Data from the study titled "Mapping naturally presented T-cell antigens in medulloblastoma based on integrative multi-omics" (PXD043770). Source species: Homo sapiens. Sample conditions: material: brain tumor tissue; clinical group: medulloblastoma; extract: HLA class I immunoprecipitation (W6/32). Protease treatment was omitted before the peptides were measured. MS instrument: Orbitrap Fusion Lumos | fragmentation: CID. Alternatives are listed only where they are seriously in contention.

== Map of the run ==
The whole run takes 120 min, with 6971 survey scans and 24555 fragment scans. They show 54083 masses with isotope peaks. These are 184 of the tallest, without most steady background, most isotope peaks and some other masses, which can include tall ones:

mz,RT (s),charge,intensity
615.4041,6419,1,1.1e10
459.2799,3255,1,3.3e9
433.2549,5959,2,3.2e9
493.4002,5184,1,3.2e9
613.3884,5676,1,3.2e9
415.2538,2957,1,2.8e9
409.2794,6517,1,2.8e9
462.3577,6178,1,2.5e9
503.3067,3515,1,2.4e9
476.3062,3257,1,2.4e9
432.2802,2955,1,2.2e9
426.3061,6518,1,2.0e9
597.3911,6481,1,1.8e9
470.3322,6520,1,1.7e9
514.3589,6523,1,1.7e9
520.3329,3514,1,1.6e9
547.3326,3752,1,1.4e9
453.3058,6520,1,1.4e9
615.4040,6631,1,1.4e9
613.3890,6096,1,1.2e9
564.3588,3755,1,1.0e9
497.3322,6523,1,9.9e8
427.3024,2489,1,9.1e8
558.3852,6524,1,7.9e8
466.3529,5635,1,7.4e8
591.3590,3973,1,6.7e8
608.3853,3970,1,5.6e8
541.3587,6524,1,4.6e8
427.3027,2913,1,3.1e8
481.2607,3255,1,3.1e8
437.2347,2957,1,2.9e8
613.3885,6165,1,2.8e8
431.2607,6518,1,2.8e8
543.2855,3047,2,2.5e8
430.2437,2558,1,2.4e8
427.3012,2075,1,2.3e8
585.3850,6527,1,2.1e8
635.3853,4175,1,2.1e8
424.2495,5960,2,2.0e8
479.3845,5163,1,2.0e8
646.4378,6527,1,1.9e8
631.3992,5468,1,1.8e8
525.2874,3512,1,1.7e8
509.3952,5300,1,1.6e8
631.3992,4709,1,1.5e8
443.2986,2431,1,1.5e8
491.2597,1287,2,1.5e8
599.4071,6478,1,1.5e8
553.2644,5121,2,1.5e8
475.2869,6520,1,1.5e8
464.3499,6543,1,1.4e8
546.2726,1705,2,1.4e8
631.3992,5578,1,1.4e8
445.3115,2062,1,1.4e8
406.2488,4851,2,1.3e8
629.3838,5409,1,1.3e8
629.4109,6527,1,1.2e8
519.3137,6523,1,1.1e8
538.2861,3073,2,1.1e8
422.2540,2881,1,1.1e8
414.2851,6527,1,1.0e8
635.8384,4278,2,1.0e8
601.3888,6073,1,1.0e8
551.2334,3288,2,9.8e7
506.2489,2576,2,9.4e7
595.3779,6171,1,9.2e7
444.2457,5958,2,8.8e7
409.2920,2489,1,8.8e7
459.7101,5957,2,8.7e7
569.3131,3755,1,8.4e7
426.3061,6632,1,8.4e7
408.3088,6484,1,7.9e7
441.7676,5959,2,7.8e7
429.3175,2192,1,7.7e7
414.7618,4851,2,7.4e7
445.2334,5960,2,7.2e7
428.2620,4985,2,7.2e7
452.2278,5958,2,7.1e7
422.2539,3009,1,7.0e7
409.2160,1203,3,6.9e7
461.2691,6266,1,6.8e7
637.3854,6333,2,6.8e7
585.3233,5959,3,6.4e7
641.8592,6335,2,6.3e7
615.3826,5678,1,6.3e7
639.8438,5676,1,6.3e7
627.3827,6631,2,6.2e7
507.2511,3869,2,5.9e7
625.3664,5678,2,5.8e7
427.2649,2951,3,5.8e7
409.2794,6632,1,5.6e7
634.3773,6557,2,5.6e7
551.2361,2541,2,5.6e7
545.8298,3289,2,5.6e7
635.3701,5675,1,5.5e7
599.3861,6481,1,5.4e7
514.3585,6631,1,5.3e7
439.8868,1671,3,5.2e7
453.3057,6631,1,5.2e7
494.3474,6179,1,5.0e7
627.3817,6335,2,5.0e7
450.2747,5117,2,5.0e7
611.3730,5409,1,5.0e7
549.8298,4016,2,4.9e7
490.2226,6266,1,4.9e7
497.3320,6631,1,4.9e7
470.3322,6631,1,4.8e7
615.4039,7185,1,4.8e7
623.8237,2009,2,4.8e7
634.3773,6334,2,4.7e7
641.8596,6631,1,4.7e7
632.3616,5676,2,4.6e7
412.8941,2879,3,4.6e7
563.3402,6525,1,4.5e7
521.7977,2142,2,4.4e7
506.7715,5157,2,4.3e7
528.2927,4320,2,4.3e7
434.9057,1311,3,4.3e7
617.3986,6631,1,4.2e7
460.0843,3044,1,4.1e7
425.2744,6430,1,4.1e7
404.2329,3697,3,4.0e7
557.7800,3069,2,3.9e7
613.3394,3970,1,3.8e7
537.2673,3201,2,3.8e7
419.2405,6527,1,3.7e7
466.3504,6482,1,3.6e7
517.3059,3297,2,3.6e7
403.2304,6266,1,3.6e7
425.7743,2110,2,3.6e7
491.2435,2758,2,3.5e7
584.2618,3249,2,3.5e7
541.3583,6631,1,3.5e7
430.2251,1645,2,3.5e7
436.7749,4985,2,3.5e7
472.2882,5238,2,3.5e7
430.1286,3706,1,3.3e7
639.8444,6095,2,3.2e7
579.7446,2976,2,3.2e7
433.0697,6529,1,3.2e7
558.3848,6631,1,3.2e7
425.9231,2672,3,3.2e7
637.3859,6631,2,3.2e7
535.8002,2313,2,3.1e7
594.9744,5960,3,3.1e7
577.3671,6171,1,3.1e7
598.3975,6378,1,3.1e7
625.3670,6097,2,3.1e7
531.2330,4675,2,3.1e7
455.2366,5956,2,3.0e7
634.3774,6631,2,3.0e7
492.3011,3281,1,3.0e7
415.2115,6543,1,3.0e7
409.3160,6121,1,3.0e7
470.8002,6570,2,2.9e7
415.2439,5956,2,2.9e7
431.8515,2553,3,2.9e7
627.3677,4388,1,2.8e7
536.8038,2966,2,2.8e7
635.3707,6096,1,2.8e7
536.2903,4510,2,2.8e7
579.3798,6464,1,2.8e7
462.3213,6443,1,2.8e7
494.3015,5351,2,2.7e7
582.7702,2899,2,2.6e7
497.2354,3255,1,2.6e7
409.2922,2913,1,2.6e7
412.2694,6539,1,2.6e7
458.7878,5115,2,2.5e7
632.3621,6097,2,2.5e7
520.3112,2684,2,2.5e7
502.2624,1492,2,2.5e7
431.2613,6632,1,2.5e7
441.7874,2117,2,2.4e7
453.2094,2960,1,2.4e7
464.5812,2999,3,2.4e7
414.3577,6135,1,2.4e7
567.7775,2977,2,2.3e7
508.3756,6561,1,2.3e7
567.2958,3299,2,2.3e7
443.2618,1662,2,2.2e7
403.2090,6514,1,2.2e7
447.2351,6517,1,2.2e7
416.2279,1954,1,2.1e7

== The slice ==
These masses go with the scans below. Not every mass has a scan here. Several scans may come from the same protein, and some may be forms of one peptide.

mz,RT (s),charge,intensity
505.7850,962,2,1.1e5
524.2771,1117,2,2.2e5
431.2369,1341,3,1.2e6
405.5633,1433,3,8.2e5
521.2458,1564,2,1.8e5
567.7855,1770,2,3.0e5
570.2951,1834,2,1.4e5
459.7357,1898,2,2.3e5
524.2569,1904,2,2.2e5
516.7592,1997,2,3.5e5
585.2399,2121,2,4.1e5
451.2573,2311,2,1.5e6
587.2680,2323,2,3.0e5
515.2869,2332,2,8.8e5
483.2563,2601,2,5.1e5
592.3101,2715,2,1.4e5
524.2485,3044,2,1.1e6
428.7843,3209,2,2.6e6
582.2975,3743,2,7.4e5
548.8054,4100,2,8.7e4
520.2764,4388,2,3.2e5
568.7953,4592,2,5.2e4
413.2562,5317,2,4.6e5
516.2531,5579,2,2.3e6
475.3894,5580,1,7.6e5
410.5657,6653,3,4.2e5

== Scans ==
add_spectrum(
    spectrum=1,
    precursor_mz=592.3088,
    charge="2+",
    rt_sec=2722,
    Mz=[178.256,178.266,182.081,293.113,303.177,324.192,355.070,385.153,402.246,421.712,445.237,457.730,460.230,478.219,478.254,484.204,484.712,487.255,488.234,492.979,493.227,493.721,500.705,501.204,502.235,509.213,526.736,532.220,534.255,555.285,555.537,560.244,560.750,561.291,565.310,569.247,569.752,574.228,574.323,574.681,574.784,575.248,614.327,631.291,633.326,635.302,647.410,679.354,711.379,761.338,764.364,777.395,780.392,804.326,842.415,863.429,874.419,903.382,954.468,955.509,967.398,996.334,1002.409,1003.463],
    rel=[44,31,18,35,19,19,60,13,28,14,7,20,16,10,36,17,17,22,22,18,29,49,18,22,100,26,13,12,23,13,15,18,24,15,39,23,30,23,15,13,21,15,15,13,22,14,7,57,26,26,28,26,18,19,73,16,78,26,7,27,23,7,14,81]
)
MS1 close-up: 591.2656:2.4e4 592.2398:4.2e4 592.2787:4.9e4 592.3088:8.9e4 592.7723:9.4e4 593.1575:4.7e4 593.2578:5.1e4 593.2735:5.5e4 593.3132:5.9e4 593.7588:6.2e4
Peptide candidates: {"EVIYNYVQR": "firm, 99%"}
From: BTB/POZ domain-containing protein 10 (BTBD10, Q9BSF8) (or a close relative)
Matched peaks: 303.177: y(2), 324.192: b(3)-H2O, 402.246: y(3), 421.712: y(6)^2, 478.254: y(7)^2, 487.255: b(4)-H2O, 565.310: y(4), 679.354: y(5), 764.364: b(6)-H2O, 842.415: y(6), 863.429: b(7)-H2O, 955.509: y(7)

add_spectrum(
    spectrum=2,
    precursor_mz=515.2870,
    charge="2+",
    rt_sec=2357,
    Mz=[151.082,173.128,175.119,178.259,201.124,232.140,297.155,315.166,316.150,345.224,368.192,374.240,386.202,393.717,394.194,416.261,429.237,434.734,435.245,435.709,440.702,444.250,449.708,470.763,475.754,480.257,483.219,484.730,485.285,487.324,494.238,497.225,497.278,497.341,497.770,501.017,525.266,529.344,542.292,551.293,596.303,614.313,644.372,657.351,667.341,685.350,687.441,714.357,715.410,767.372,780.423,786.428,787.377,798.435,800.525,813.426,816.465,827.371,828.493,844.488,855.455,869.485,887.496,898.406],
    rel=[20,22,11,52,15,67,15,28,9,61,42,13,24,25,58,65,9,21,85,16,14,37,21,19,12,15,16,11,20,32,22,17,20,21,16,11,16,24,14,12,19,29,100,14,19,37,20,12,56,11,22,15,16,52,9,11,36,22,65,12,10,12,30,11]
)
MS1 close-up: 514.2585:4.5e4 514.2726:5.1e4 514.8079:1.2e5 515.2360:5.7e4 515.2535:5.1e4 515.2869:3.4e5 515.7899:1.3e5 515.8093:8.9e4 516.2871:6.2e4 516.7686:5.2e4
Peptide candidates: {"AAATADLALGR": "firm, 99%"}
From: Laminin subunit beta-2 (LAMB2, P55268)
Matched peaks: 175.119: y(1), 232.140: y(2), 297.155: b(4)-H2O, 315.166: b(4), 345.224: y(3), 368.192: b(5)-H2O, 386.202: b(5), 416.261: y(4), 435.245: y(9)-H2O^2, 444.250: y(9)^2, 470.763: y(10)-H2O^2, 483.219: b(6)-H2O, 529.344: y(5), 596.303: b(7)-H2O, 614.313: b(7), 644.372: y(6), 657.351: a(8), 667.341: b(8)-H2O, 685.350: b(8), 715.410: y(7), 780.423: b(9)-H2O, 798.435: b(9), 855.455: b(10), 869.485: y(9)-H2O, 887.496: y(9)

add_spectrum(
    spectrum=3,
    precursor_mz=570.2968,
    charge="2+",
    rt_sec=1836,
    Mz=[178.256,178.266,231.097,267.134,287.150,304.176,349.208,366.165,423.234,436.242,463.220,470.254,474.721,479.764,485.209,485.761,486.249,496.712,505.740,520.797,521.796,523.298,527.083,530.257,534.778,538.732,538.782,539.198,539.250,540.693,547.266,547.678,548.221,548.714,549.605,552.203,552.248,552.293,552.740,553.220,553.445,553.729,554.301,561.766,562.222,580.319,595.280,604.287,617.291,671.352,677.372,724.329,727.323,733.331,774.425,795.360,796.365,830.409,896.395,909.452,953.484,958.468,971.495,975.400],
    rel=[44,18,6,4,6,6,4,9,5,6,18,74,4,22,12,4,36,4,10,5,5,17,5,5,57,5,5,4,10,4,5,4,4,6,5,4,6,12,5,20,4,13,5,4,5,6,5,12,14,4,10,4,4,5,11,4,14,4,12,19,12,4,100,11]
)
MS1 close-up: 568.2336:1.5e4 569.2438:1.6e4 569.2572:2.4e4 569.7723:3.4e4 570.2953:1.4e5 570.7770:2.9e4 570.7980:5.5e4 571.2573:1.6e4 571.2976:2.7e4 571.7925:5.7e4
Peptide candidates: {"APPTRGPPPSY": "firm, 99%"}
From: RNA-binding motif protein, X chromosome (RBMX, P38159)
Matched peaks: 366.165: y(3), 436.242: b(9)^2, 463.220: y(4), 486.249: y(9)^2, 523.298: b(5), 534.778: y(10)^2, 580.319: b(6), 617.291: y(6), 677.372: b(7), 774.425: b(8), 953.484: y(9)-H2O, 971.495: y(9)

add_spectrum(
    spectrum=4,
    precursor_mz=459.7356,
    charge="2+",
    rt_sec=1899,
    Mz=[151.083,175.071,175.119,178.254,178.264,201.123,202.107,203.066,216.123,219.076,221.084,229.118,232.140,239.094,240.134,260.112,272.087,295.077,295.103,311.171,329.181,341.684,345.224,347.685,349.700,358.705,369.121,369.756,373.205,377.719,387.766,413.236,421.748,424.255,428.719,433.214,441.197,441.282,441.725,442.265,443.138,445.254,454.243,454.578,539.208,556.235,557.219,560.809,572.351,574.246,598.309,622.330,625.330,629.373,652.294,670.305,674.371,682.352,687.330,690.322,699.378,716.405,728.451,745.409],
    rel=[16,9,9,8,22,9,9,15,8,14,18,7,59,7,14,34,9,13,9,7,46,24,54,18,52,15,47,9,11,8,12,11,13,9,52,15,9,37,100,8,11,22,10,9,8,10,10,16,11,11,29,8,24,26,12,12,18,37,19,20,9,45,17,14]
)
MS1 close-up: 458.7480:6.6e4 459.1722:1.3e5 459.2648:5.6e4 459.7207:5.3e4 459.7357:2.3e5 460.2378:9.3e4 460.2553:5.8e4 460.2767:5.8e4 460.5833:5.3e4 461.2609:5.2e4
Peptide candidates: {"DSSGNLLGR": "firm, 99%"}
From: Cellular tumor antigen p53 (TP53, P04637)
Matched peaks: 175.071: a(2), 175.119: y(1), 203.066: b(2), 232.140: y(2), 272.087: b(3)-H2O, 345.224: y(3), 349.700: y(7)-H2O^2, 358.705: y(7)^2, 441.282: y(4)-NH3, 556.235: b(6)-H2O, 557.219: b(6)-NH3, 572.351: y(5), 574.246: b(6), 629.373: y(6), 670.305: b(7)-NH3, 687.330: b(7), 699.378: y(7)-NH3, 716.405: y(7)

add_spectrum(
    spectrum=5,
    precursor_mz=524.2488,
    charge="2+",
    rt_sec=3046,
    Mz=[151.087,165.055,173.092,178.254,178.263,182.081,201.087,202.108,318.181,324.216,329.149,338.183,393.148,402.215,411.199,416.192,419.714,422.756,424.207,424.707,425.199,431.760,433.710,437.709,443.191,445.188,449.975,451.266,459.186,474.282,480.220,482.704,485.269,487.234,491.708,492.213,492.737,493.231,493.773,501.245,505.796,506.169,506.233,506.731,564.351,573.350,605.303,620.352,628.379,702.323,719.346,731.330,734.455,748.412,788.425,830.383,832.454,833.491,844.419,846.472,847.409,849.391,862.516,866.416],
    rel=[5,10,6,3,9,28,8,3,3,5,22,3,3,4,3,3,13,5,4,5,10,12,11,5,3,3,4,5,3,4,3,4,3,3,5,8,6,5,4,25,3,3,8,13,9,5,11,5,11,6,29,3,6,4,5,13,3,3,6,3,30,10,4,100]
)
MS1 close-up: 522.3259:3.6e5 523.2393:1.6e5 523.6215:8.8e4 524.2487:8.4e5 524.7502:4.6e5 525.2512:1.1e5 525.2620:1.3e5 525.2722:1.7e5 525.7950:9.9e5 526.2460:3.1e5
Peptide candidates: {"AEGPHINFY": "firm, 99%"}
From: Sarcoplasmic/endoplasmic reticulum calcium ATPase 3 (ATP2A3, Q93084)
Matched peaks: 173.092: a(2), 182.081: y(1), 201.087: b(2), 329.149: y(2), 424.207: y(7)^2, 424.707: b(8)-H2O^2, 425.199: b(8)-NH3^2, 433.710: b(8)^2, 443.191: y(3), 480.220: y(8)-NH3^2, 605.303: b(6), 702.323: b(7)-NH3, 719.346: b(7), 830.383: y(7)-NH3, 847.409: y(7), 849.391: b(8)-NH3, 866.416: b(8)
Further peaks fit a co-eluting peptide: SVQGIIIYR (2+, m/z 524.81): 338.183: y(2), 451.266: y(3), 485.269: b(5), 564.351: y(4), 734.455: y(6), 862.516: y(7)

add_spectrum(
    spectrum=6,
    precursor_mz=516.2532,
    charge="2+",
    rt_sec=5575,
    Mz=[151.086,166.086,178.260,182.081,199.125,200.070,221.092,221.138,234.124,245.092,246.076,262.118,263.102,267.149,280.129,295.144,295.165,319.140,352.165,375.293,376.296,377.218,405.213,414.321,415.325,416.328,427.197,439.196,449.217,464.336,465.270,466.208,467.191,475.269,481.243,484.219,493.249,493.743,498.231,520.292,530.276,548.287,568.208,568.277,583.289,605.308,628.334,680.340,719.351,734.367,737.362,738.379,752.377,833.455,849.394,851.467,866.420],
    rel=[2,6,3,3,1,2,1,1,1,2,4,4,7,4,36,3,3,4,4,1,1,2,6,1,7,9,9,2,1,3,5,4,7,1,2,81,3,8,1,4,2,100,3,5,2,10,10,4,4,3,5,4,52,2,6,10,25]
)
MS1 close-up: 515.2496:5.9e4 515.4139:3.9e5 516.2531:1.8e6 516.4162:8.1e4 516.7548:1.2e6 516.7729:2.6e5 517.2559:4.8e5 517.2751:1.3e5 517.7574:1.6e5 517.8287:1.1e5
Peptide candidates: {"FFGPVGFNF": "firm, 99%"}
From: Derlin-2 (DERL2, Q9GZP9)
Matched peaks: 166.086: y(1), 262.118: y(2)-H2O, 263.102: y(2)-NH3, 267.149: a(2), 280.129: y(2), 295.144: b(2), 319.140: int(GFN), 352.165: b(3), 427.197: y(3), 449.217: b(4), 466.208: y(4)-H2O, 467.191: y(4)-NH3, 484.219: y(4), 520.292: a(5), 530.276: b(5)-H2O, 548.287: b(5), 583.289: y(5), 605.308: b(6), 680.340: y(6), 734.367: b(7)-H2O, 737.362: y(7), 752.377: b(7), 849.394: b(8)-NH3, 866.420: b(8)
Further peaks fit a co-eluting peptide: SFGLYGLLY (2+, m/z 516.77): 182.081: y(1), 295.165: y(2), 405.213: b(4), 465.270: y(4), 568.277: b(5), 628.334: y(5), 738.379: b(7), 851.467: b(8)

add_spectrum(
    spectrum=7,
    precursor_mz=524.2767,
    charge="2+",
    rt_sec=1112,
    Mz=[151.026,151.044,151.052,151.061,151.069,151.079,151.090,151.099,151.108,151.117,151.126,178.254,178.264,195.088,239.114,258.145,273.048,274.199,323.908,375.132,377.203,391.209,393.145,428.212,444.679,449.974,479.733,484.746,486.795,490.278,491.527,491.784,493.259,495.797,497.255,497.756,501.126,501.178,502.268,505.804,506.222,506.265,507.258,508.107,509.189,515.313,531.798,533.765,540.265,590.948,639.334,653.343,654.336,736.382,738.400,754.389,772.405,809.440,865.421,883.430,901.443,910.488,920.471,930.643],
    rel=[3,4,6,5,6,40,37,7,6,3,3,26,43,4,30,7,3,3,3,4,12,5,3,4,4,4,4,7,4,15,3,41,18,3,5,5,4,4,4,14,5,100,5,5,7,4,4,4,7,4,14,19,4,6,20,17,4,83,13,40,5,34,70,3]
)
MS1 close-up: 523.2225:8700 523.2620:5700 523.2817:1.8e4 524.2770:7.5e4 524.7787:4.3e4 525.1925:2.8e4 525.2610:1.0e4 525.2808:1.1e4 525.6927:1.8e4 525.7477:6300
Peptide candidates: {"HTAVVYTEK": "firm, 99%"}
From: Host cell factor 1 (HCFC1, P51610)
Matched peaks: 239.114: b(2), 258.145: y(2)-H2O, 377.203: y(3), 391.209: b(4)-H2O, 490.278: b(5)-H2O, 540.265: y(4), 639.334: y(5), 653.343: b(6)-H2O, 738.400: y(6), 754.389: b(7)-H2O, 772.405: b(7), 809.440: y(7), 883.430: b(8)-H2O, 901.443: b(8), 910.488: y(8)

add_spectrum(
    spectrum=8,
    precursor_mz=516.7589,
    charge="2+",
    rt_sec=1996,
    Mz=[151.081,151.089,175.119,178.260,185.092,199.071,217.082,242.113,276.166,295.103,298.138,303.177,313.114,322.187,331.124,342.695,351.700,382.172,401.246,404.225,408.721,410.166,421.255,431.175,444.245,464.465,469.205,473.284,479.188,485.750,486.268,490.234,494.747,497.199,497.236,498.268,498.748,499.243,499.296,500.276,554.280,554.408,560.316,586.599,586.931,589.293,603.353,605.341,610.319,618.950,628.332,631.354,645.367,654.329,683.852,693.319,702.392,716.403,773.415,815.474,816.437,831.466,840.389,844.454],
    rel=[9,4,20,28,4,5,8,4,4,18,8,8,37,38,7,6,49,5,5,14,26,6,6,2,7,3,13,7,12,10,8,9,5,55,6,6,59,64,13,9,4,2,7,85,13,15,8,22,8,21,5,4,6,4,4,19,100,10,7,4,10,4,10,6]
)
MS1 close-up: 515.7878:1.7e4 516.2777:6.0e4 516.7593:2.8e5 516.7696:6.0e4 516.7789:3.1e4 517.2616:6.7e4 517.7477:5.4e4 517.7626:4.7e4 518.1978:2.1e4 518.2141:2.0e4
Peptide candidates: {"ESNPSPVFR": "firm, 99%"}
From: G-protein coupled receptor-associated sorting protein 1 (GPRASP1, Q5JY77)
Matched peaks: 175.119: y(1), 185.092: int(PS), 199.071: b(2)-H2O, 217.082: b(2), 303.177: y(5)^2, 313.114: b(3)-H2O, 322.187: y(2), 331.124: b(3), 342.695: y(6)-H2O^2, 351.700: y(6)^2, 404.225: y(3)-NH3, 408.721: y(7)^2, 410.166: b(4)-H2O, 421.255: y(3), 497.199: b(5)-H2O, 605.341: y(5), 693.319: b(7)-H2O, 702.392: y(6), 816.437: y(7), 840.389: b(8)-H2O
Further peaks fit a co-eluting peptide: DTVAQITQR (2+, m/z 516.28): 628.332: b(6), 645.367: y(5), 716.403: y(6), 815.474: y(7)

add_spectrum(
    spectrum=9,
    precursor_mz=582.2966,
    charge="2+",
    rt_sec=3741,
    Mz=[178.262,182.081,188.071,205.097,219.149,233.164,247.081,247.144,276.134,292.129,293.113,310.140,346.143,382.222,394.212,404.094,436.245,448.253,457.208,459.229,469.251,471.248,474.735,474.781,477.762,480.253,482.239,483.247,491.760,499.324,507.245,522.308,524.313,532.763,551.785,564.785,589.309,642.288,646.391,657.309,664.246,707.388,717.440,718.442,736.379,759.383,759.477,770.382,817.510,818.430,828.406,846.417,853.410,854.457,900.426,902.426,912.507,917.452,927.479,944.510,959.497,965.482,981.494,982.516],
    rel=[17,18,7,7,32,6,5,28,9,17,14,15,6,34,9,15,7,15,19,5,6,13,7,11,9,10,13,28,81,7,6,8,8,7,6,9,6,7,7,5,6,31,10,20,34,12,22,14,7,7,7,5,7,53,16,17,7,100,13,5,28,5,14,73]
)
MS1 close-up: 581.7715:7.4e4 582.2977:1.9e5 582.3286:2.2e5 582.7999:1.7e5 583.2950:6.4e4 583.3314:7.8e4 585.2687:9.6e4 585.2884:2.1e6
Peptide candidates: {"VFFKNAFQY": "firm, 99%"}
From: Integrator complex subunit 10 (INTS10, Q9NVR2)
Matched peaks: 182.081: y(1), 219.149: a(2), 247.144: b(2), 276.134: int(FQ), 292.129: y(2)-H2O, 293.113: y(2)-NH3, 310.140: y(2), 394.212: b(3), 457.208: y(3), 459.229: y(7)^2, 483.247: b(8)-NH3^2, 491.760: b(8)^2, 522.308: b(4), 532.763: y(8)^2, 642.288: y(5), 707.388: b(6), 770.382: y(6), 854.457: b(7), 900.426: y(7)-NH3, 917.452: y(7), 965.482: b(8)-NH3, 982.516: b(8)

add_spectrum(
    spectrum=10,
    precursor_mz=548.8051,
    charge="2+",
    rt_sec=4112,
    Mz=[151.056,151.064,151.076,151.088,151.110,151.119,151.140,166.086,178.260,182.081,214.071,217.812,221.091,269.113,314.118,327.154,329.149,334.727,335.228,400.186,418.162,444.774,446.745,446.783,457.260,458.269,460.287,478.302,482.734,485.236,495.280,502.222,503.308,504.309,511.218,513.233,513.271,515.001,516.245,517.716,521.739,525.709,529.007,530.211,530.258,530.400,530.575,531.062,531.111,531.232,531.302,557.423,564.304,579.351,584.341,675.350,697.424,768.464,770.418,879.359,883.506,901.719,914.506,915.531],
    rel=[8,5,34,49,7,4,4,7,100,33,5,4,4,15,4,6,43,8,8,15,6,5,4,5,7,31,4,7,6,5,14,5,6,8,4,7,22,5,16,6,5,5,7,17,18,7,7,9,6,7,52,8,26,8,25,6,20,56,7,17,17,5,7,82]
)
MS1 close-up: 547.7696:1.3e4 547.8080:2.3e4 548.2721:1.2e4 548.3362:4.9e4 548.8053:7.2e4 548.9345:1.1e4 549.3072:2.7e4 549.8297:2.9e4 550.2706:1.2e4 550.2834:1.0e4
Peptide candidates: {"KVQDILAFY": "firm, 99%"}
From: C-type lectin domain family 18 member A (CLEC18A, A5D8T8) (or a close relative)
Matched peaks: 182.081: y(1), 329.149: y(2), 400.186: y(3), 458.269: b(8)^2, 513.271: y(4), 584.341: b(5), 697.424: b(6), 768.464: b(7), 915.531: b(8)

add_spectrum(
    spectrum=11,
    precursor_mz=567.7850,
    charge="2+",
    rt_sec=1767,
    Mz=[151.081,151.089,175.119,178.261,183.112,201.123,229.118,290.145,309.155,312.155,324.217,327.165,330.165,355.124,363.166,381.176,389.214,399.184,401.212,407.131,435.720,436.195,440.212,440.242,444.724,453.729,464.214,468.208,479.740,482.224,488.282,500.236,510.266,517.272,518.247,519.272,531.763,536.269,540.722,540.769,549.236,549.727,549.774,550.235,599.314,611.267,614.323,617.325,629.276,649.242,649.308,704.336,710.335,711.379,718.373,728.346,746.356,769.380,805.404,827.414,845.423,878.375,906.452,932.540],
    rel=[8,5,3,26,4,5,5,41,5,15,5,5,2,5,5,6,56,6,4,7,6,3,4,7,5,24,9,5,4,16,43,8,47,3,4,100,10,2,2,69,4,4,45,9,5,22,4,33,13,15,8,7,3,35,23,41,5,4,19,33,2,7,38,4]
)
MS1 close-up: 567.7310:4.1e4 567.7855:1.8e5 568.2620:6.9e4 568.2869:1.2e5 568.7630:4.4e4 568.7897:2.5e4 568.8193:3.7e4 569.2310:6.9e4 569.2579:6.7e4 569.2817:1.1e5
Peptide candidates: {"EVTSTEVVDR": "firm, 99%"}
From: Rho guanine nucleotide exchange factor 40 (ARHGEF40, Q8TER5)
Matched peaks: 175.119: y(1), 201.123: a(2), 229.118: b(2), 290.145: y(2), 312.155: b(3)-H2O, 330.165: b(3), 389.214: y(3), 399.184: b(4)-H2O, 444.724: y(8)-H2O^2, 453.729: y(8)^2, 488.282: y(4), 500.236: b(5)-H2O, 518.247: b(5), 599.314: y(5)-H2O, 617.325: y(5), 629.276: b(6)-H2O, 718.373: y(6), 728.346: b(7)-H2O, 746.356: b(7), 805.404: y(7), 827.414: b(8)-H2O, 845.423: b(8), 906.452: y(8)

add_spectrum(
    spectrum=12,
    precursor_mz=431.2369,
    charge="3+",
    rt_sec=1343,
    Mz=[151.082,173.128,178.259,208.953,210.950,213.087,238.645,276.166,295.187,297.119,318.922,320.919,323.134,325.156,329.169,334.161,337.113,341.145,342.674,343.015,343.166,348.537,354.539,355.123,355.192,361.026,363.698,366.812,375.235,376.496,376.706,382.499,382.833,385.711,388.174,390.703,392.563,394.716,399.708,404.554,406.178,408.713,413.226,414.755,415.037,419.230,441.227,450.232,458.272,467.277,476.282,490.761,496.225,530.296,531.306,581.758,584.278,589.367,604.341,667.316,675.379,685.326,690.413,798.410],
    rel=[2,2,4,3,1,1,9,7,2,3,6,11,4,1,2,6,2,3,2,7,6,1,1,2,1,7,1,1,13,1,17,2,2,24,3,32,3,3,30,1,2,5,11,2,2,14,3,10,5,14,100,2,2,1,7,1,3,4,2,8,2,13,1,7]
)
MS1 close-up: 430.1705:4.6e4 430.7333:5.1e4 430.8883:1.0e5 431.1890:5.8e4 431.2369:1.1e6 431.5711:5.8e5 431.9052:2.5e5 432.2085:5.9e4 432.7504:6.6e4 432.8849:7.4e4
Peptide candidates: {"ETQSRTITVTR": "firm, 99%"}
From: Neuroblast differentiation-associated protein AHNAK (AHNAK, Q09666)
Matched peaks: 213.087: b(2)-H2O, 238.645: y(4)^2, 276.166: y(2), 295.187: y(5)^2, 341.145: b(3)-H2O, 343.166: b(6)-H2O^2, 354.539: y(9)^3, 375.235: y(3), 399.708: b(7)-H2O^2, 408.713: b(7)^2, 414.755: y(7)-H2O^2, 450.232: b(8)-H2O^2, 458.272: y(4)-H2O, 467.277: y(8)^2, 476.282: y(4), 531.306: y(9)^2, 584.278: b(5)-H2O, 589.367: y(5), 685.326: b(6)-H2O, 690.413: y(6), 798.410: b(7)-H2O

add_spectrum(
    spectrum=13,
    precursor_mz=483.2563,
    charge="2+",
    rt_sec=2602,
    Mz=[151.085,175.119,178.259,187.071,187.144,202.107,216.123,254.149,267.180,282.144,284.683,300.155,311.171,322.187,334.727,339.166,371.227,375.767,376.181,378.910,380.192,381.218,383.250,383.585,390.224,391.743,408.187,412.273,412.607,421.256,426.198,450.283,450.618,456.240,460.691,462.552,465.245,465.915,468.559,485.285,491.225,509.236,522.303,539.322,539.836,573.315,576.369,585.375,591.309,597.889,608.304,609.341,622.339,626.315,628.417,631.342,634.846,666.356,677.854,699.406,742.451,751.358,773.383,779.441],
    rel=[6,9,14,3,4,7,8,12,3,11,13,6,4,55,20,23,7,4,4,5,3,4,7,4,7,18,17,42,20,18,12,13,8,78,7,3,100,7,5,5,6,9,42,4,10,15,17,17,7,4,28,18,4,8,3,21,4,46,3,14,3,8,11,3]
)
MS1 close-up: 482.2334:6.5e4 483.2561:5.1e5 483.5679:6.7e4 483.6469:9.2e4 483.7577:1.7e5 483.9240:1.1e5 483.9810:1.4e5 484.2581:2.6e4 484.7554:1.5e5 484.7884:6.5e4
Peptide candidates: {"EGIGSTVFR": "firm, 99%"}
From: BTB/POZ domain-containing protein 10 (BTBD10, Q9BSF8)
Matched peaks: 175.119: y(1), 187.071: b(2), 282.144: b(3)-H2O, 300.155: b(3), 322.187: y(2), 339.166: b(4)-H2O, 381.218: y(7)-H2O^2, 390.224: y(7)^2, 421.256: y(3), 426.198: b(5)-H2O, 522.303: y(4), 609.341: y(5), 626.315: b(7)-H2O, 666.356: y(6), 773.383: b(8)-H2O, 779.441: y(7)

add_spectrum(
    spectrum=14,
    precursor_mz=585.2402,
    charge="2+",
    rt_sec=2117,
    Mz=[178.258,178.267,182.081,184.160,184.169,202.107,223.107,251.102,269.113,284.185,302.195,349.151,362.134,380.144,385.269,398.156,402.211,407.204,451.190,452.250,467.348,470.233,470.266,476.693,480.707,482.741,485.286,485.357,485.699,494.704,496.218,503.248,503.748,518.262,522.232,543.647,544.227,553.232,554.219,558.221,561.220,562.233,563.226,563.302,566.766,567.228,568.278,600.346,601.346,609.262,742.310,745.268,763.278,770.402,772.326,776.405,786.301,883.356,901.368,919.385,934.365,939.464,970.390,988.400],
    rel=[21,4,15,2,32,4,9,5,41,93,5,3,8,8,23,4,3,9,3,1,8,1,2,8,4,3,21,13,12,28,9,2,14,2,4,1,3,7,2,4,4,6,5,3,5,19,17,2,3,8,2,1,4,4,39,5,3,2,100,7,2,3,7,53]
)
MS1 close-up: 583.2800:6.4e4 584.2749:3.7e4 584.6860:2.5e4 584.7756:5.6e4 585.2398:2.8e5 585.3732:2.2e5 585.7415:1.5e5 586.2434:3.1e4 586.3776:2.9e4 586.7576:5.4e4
Peptide candidates: {"SYRDSYESY": "firm, 99%"}
From: RNA-binding motif protein, X chromosome (RBMX, P38159) (or a close relative)
Matched peaks: 182.081: y(1), 223.107: a(2), 251.102: b(2), 269.113: y(2), 380.144: y(3)-H2O, 398.156: y(3), 407.204: b(3), 451.190: b(7)^2, 485.699: b(8)-H2O^2, 494.704: b(8)^2, 522.232: b(4), 561.220: y(4), 609.262: b(5), 745.268: y(6)-H2O, 763.278: y(6), 772.326: b(6), 883.356: b(7)-H2O, 901.368: b(7), 919.385: y(7), 970.390: b(8)-H2O, 988.400: b(8)

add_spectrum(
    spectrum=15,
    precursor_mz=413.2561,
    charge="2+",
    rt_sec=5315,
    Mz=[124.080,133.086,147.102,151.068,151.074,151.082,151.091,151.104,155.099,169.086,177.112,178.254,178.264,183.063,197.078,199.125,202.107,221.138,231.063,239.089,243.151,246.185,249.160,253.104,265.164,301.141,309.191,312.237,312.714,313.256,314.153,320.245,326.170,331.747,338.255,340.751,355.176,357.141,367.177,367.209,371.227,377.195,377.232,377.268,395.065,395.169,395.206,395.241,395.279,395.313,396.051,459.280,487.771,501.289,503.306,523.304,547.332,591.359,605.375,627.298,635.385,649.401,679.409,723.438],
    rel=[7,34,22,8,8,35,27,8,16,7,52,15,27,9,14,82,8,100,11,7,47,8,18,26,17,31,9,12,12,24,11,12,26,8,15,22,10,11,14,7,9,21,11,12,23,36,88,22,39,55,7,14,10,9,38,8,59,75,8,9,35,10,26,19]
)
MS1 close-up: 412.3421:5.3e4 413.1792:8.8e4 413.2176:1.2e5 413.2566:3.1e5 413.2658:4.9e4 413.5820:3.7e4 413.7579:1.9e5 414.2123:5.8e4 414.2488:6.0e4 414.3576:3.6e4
Peptide candidates: no peptide assigned

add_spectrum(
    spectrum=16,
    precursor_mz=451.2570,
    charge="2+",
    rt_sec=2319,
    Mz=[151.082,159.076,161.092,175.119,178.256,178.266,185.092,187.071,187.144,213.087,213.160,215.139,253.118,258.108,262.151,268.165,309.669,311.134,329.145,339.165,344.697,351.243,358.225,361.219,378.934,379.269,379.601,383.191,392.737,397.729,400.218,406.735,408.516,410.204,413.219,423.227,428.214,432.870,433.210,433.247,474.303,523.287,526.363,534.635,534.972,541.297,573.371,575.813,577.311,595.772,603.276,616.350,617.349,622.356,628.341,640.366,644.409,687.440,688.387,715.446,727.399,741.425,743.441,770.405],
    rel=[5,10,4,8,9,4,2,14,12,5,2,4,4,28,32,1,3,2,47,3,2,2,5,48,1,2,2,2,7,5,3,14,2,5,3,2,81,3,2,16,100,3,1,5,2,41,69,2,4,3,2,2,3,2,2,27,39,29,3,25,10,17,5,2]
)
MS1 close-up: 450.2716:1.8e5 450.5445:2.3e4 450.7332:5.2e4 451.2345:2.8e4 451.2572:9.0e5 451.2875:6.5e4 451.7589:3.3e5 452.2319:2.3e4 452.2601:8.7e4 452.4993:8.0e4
Peptide candidates: {"DAAAVLVSR": "firm, 99%"}
From: Tubulin-specific chaperone D (TBCD, Q9BTW9)
Matched peaks: 159.076: a(2), 175.119: y(1), 187.071: b(2), 213.160: int(VL), 258.108: b(3), 262.151: y(2), 311.134: b(4)-H2O, 329.145: b(4), 358.225: y(7)^2, 361.219: y(3), 400.218: a(5), 410.204: b(5)-H2O, 428.214: b(5), 474.303: y(4), 523.287: b(6)-H2O, 541.297: b(6), 573.371: y(5), 622.356: b(7)-H2O, 640.366: b(7), 644.409: y(6), 715.446: y(7), 727.399: b(8)

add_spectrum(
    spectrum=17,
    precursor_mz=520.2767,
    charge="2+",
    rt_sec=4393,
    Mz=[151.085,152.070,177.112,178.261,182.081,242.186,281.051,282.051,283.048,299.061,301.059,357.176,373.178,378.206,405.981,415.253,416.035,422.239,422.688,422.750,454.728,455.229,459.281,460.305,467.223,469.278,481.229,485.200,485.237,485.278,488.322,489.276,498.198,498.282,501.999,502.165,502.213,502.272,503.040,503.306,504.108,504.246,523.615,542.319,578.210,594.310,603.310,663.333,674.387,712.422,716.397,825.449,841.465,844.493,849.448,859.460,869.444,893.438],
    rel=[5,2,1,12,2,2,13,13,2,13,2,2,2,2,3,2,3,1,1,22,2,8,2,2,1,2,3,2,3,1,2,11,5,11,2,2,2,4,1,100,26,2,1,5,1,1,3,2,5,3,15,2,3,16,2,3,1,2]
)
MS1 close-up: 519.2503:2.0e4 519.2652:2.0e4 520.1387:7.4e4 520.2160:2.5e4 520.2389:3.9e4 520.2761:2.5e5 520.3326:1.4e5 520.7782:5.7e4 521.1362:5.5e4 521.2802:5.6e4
Peptide candidates: {"AIGDFVIGTF": "good, 90%"}
From: Solute carrier family 12 member 2 (SLC12A2, P55011)
Matched peaks: 357.176: b(4), 504.246: b(5), 603.310: b(6), 716.397: b(7)

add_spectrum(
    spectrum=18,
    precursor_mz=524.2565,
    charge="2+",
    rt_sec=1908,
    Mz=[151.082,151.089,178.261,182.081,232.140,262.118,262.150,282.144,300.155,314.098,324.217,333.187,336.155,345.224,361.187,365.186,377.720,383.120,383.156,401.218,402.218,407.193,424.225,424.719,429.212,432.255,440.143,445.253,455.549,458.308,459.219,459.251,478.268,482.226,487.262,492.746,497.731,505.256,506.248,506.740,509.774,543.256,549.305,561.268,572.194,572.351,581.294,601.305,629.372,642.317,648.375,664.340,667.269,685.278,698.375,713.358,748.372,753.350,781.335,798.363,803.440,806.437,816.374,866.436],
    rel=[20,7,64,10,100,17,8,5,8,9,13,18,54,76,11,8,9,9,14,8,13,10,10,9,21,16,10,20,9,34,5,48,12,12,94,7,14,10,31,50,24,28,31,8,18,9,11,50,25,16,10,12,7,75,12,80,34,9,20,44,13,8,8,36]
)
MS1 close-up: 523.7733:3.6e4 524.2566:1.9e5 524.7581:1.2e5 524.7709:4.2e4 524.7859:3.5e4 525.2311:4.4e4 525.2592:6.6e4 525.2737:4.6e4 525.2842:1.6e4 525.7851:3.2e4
Compared with scan 4, the neutral mass is about 129.04 Da heavier. Shared peaks include scan 4's y(2), y(3), y(5) and y(6). Shifted by that mass: scan 4's b(7) to 816.374 (b(8) here).
Peptide candidates: {"EDSSGNLLGR": "firm, 99%"}
From: Cellular tumor antigen p53 (TP53, P04637)
Matched peaks: 232.140: y(2), 314.098: b(3)-H2O, 345.224: y(3), 402.218: y(8)^2, 458.308: y(4), 572.194: b(6)-H2O, 572.351: y(5), 629.372: y(6), 685.278: b(7)-H2O, 798.363: b(8)-H2O, 803.440: y(8), 816.374: b(8)
Further peaks fit a co-eluting peptide: EAVFNPQSR (2+, m/z 524.26): 262.150: y(2), 300.155: b(3), 487.262: y(4), 561.268: b(5), 601.305: y(5), 748.372: y(6)

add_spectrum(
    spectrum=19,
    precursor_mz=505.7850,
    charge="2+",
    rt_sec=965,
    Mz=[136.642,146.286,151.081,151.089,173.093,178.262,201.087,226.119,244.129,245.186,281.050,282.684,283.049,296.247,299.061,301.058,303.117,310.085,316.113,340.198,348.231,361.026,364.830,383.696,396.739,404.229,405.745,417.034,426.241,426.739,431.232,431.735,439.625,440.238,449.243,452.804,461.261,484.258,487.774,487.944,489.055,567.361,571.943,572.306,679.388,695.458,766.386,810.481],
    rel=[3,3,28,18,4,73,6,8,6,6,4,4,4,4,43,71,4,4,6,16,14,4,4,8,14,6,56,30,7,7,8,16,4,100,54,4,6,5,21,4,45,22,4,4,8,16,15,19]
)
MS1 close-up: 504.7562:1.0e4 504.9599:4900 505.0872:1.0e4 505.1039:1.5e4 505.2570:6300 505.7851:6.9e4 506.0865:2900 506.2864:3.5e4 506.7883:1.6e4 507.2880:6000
Peptide candidates: {"AEDKKGHLI": "firm, 99%"}
From: Acid ceramidase (ASAH1, Q13510)
Matched peaks: 173.093: a(2), 201.087: b(2), 245.186: y(2), 316.113: b(3), 348.231: y(6)^2, 383.696: b(7)^2, 396.739: y(7)-H2O^2, 405.745: y(7)^2, 431.232: b(8)-H2O^2, 440.238: b(8)^2, 461.261: y(8)-H2O^2, 567.361: y(5), 572.306: b(5), 695.458: y(6), 766.386: b(7), 810.481: y(7)

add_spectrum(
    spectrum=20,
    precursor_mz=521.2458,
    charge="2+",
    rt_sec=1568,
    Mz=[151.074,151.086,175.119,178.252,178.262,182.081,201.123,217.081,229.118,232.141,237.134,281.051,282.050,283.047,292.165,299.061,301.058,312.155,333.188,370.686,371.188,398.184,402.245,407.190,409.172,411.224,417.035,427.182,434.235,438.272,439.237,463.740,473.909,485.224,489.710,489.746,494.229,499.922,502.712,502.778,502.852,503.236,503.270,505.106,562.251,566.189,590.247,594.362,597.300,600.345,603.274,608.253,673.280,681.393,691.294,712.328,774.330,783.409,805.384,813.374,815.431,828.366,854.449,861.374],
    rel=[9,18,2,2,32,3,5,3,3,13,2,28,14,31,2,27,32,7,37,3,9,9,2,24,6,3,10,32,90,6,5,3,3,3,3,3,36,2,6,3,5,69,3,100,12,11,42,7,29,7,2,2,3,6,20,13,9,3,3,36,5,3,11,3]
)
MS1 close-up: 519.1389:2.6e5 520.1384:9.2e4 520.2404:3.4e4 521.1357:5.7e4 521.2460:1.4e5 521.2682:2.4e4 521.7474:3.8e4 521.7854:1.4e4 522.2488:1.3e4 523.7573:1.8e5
Peptide candidates: {"EVTDYTTGR": "firm, 99%"}
From: Long-chain-fatty-acid--CoA ligase 4 (ACSL4, O60488)
Matched peaks: 175.119: y(1), 201.123: a(2), 229.118: b(2), 232.141: y(2), 312.155: b(3)-H2O, 333.188: y(3), 398.184: y(7)-H2O^2, 407.190: y(7)^2, 427.182: b(4)-H2O, 434.235: y(4), 590.247: b(5)-H2O, 597.300: y(5), 608.253: b(5), 691.294: b(6)-H2O, 712.328: y(6), 813.374: y(7)

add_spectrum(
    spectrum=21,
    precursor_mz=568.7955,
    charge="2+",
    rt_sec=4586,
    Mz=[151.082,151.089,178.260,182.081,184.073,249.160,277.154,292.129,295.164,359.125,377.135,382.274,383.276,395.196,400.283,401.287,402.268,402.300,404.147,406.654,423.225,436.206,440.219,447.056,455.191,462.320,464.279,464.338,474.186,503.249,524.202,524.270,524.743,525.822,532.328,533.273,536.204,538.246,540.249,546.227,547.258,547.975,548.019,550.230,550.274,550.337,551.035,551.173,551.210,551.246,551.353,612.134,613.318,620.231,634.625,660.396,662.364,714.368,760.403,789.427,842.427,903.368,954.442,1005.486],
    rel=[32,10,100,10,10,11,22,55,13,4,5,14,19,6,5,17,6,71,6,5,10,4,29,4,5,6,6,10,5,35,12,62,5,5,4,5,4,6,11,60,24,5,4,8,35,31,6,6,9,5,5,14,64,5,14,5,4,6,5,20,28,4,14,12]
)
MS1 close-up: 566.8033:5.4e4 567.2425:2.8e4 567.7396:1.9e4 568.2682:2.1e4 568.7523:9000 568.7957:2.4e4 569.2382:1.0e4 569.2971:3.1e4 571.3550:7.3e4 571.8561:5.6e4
Peptide candidates: {"QEELITQYL": "good, 90%"}
From: Tubulin-specific chaperone D (TBCD, Q9BTW9)
Matched peaks: 277.154: y(2)-H2O, 295.164: y(2), 423.225: y(3), 524.270: y(4), 613.318: b(5), 714.368: b(6), 842.427: b(7), 1005.486: b(8)

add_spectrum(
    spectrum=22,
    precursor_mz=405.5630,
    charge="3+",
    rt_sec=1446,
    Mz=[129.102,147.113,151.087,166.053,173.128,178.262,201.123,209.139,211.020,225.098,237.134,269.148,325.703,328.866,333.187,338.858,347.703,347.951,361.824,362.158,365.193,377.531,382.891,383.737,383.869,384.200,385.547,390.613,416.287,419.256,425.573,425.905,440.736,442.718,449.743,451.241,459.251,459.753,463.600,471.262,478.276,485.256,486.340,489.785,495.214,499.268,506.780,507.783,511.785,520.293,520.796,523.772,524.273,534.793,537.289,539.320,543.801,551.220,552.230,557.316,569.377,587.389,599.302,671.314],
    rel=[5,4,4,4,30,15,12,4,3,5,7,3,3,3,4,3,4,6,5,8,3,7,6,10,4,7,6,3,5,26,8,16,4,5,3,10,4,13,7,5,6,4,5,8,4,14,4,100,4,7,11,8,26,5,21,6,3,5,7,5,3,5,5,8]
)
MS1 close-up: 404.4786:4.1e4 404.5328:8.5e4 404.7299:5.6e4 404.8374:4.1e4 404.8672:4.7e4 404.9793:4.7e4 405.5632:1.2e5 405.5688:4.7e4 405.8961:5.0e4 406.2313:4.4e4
Peptide candidates: {"TVINHIPHQR": "good, 90%"}
From: Germinal center-associated signaling and motility-like protein (GCSAML, Q5JQS6)
Matched peaks: 173.128: a(2), 201.123: b(2), 269.148: y(4)^2, 338.858: y(8)^3, 365.193: int(INH), 451.241: y(7)^2, 478.276: int(INHI), 499.268: y(8)-NH3^2, 507.783: y(8)^2, 511.785: b(9)-H2O^2, 537.289: y(4), 557.316: y(9)^2

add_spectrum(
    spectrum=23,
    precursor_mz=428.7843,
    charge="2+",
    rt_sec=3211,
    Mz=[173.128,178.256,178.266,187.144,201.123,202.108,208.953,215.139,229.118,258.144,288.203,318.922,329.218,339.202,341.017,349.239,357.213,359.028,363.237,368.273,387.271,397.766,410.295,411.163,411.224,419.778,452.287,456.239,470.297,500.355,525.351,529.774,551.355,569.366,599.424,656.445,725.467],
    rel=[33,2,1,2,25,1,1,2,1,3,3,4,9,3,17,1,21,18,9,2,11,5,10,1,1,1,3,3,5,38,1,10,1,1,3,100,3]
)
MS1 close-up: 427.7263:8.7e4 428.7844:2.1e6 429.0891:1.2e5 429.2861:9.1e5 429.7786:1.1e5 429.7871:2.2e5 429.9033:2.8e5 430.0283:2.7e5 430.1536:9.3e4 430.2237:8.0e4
Peptide candidates: {"TVGVIVRL": "firm, 99%"}
From: Transcription elongation factor SPT5 (SUPT5H, O00267)
Matched peaks: 173.128: a(2), 201.123: b(2), 258.144: b(3), 288.203: y(2), 329.218: a(4), 339.202: b(4)-H2O, 357.213: b(4), 363.237: b(7)^2, 387.271: y(3), 419.778: precursor-H2O^2, 452.287: b(5)-H2O, 470.297: b(5), 500.355: y(4), 551.355: b(6)-H2O, 569.366: b(6), 599.424: y(5), 656.445: y(6), 725.467: b(7)

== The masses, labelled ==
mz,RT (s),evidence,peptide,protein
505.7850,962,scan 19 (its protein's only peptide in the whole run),AEDKKGHLI,ASAH1 (rests on one peptide)
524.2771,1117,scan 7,HTAVVYTEK,HCFC1
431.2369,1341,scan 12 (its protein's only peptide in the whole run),ETQSRTITVTR,AHNAK (rests on one peptide)
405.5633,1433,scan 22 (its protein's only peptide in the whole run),TVINHIPHQR,GCSAML (rests on one peptide)
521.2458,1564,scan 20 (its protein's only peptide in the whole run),EVTDYTTGR,ACSL4 (rests on one peptide)
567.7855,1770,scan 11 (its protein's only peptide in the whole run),EVTSTEVVDR,ARHGEF40 (rests on one peptide)
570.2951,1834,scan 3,APPTRGPPPSY,RBMX
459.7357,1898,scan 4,DSSGNLLGR,TP53
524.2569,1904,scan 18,EDSSGNLLGR,TP53
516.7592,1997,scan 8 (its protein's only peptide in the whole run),ESNPSPVFR,GPRASP1 (rests on one peptide)
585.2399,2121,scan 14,SYRDSYESY,RBMX (or a close relative)
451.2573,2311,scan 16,DAAAVLVSR,TBCD
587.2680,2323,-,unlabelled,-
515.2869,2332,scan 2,AAATADLALGR,LAMB2
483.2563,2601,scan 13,EGIGSTVFR,BTBD10
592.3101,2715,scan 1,EVIYNYVQR,BTBD10 (or a close relative)
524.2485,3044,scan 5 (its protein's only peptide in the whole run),AEGPHINFY,ATP2A3 (rests on one peptide)
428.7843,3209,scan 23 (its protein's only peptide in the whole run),TVGVIVRL,SUPT5H (rests on one peptide)
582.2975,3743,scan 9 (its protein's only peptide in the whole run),VFFKNAFQY,INTS10 (rests on one peptide)
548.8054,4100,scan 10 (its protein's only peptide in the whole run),KVQDILAFY,CLEC18A (or a close relative) (rests on one peptide)
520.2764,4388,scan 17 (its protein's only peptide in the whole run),AIGDFVIGTF,SLC12A2 (rests on one peptide)
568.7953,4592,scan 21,QEELITQYL,TBCD
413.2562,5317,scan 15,unlabelled,-
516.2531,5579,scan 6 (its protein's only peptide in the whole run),FFGPVGFNF,DERL2 (rests on one peptide)
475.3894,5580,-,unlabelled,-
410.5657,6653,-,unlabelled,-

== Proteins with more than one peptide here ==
- Scans 1 and 13: 2 peptides of BTB/POZ domain-containing protein 10 (BTBD10, Q9BSF8). These scans cover residues 218-226 and 390-398 of its 475 residues. 1 of the peptides could also come from a close relative.
- Scans 3 and 14: 2 peptides of RNA-binding motif protein, X chromosome (RBMX, P38159). These scans cover residues 280-288 and 294-304 of its 391 residues. 1 of the peptides could also come from a close relative.
- Scans 4 and 18: 2 peptides of Cellular tumor antigen p53 (TP53, P04637). These scans cover residues 258-267 of its 393 residues.
- Scans 16 and 21: 2 peptides of Tubulin-specific chaperone D (TBCD, Q9BTW9). These scans cover residues 205-213 and 753-761 of its 1192 residues.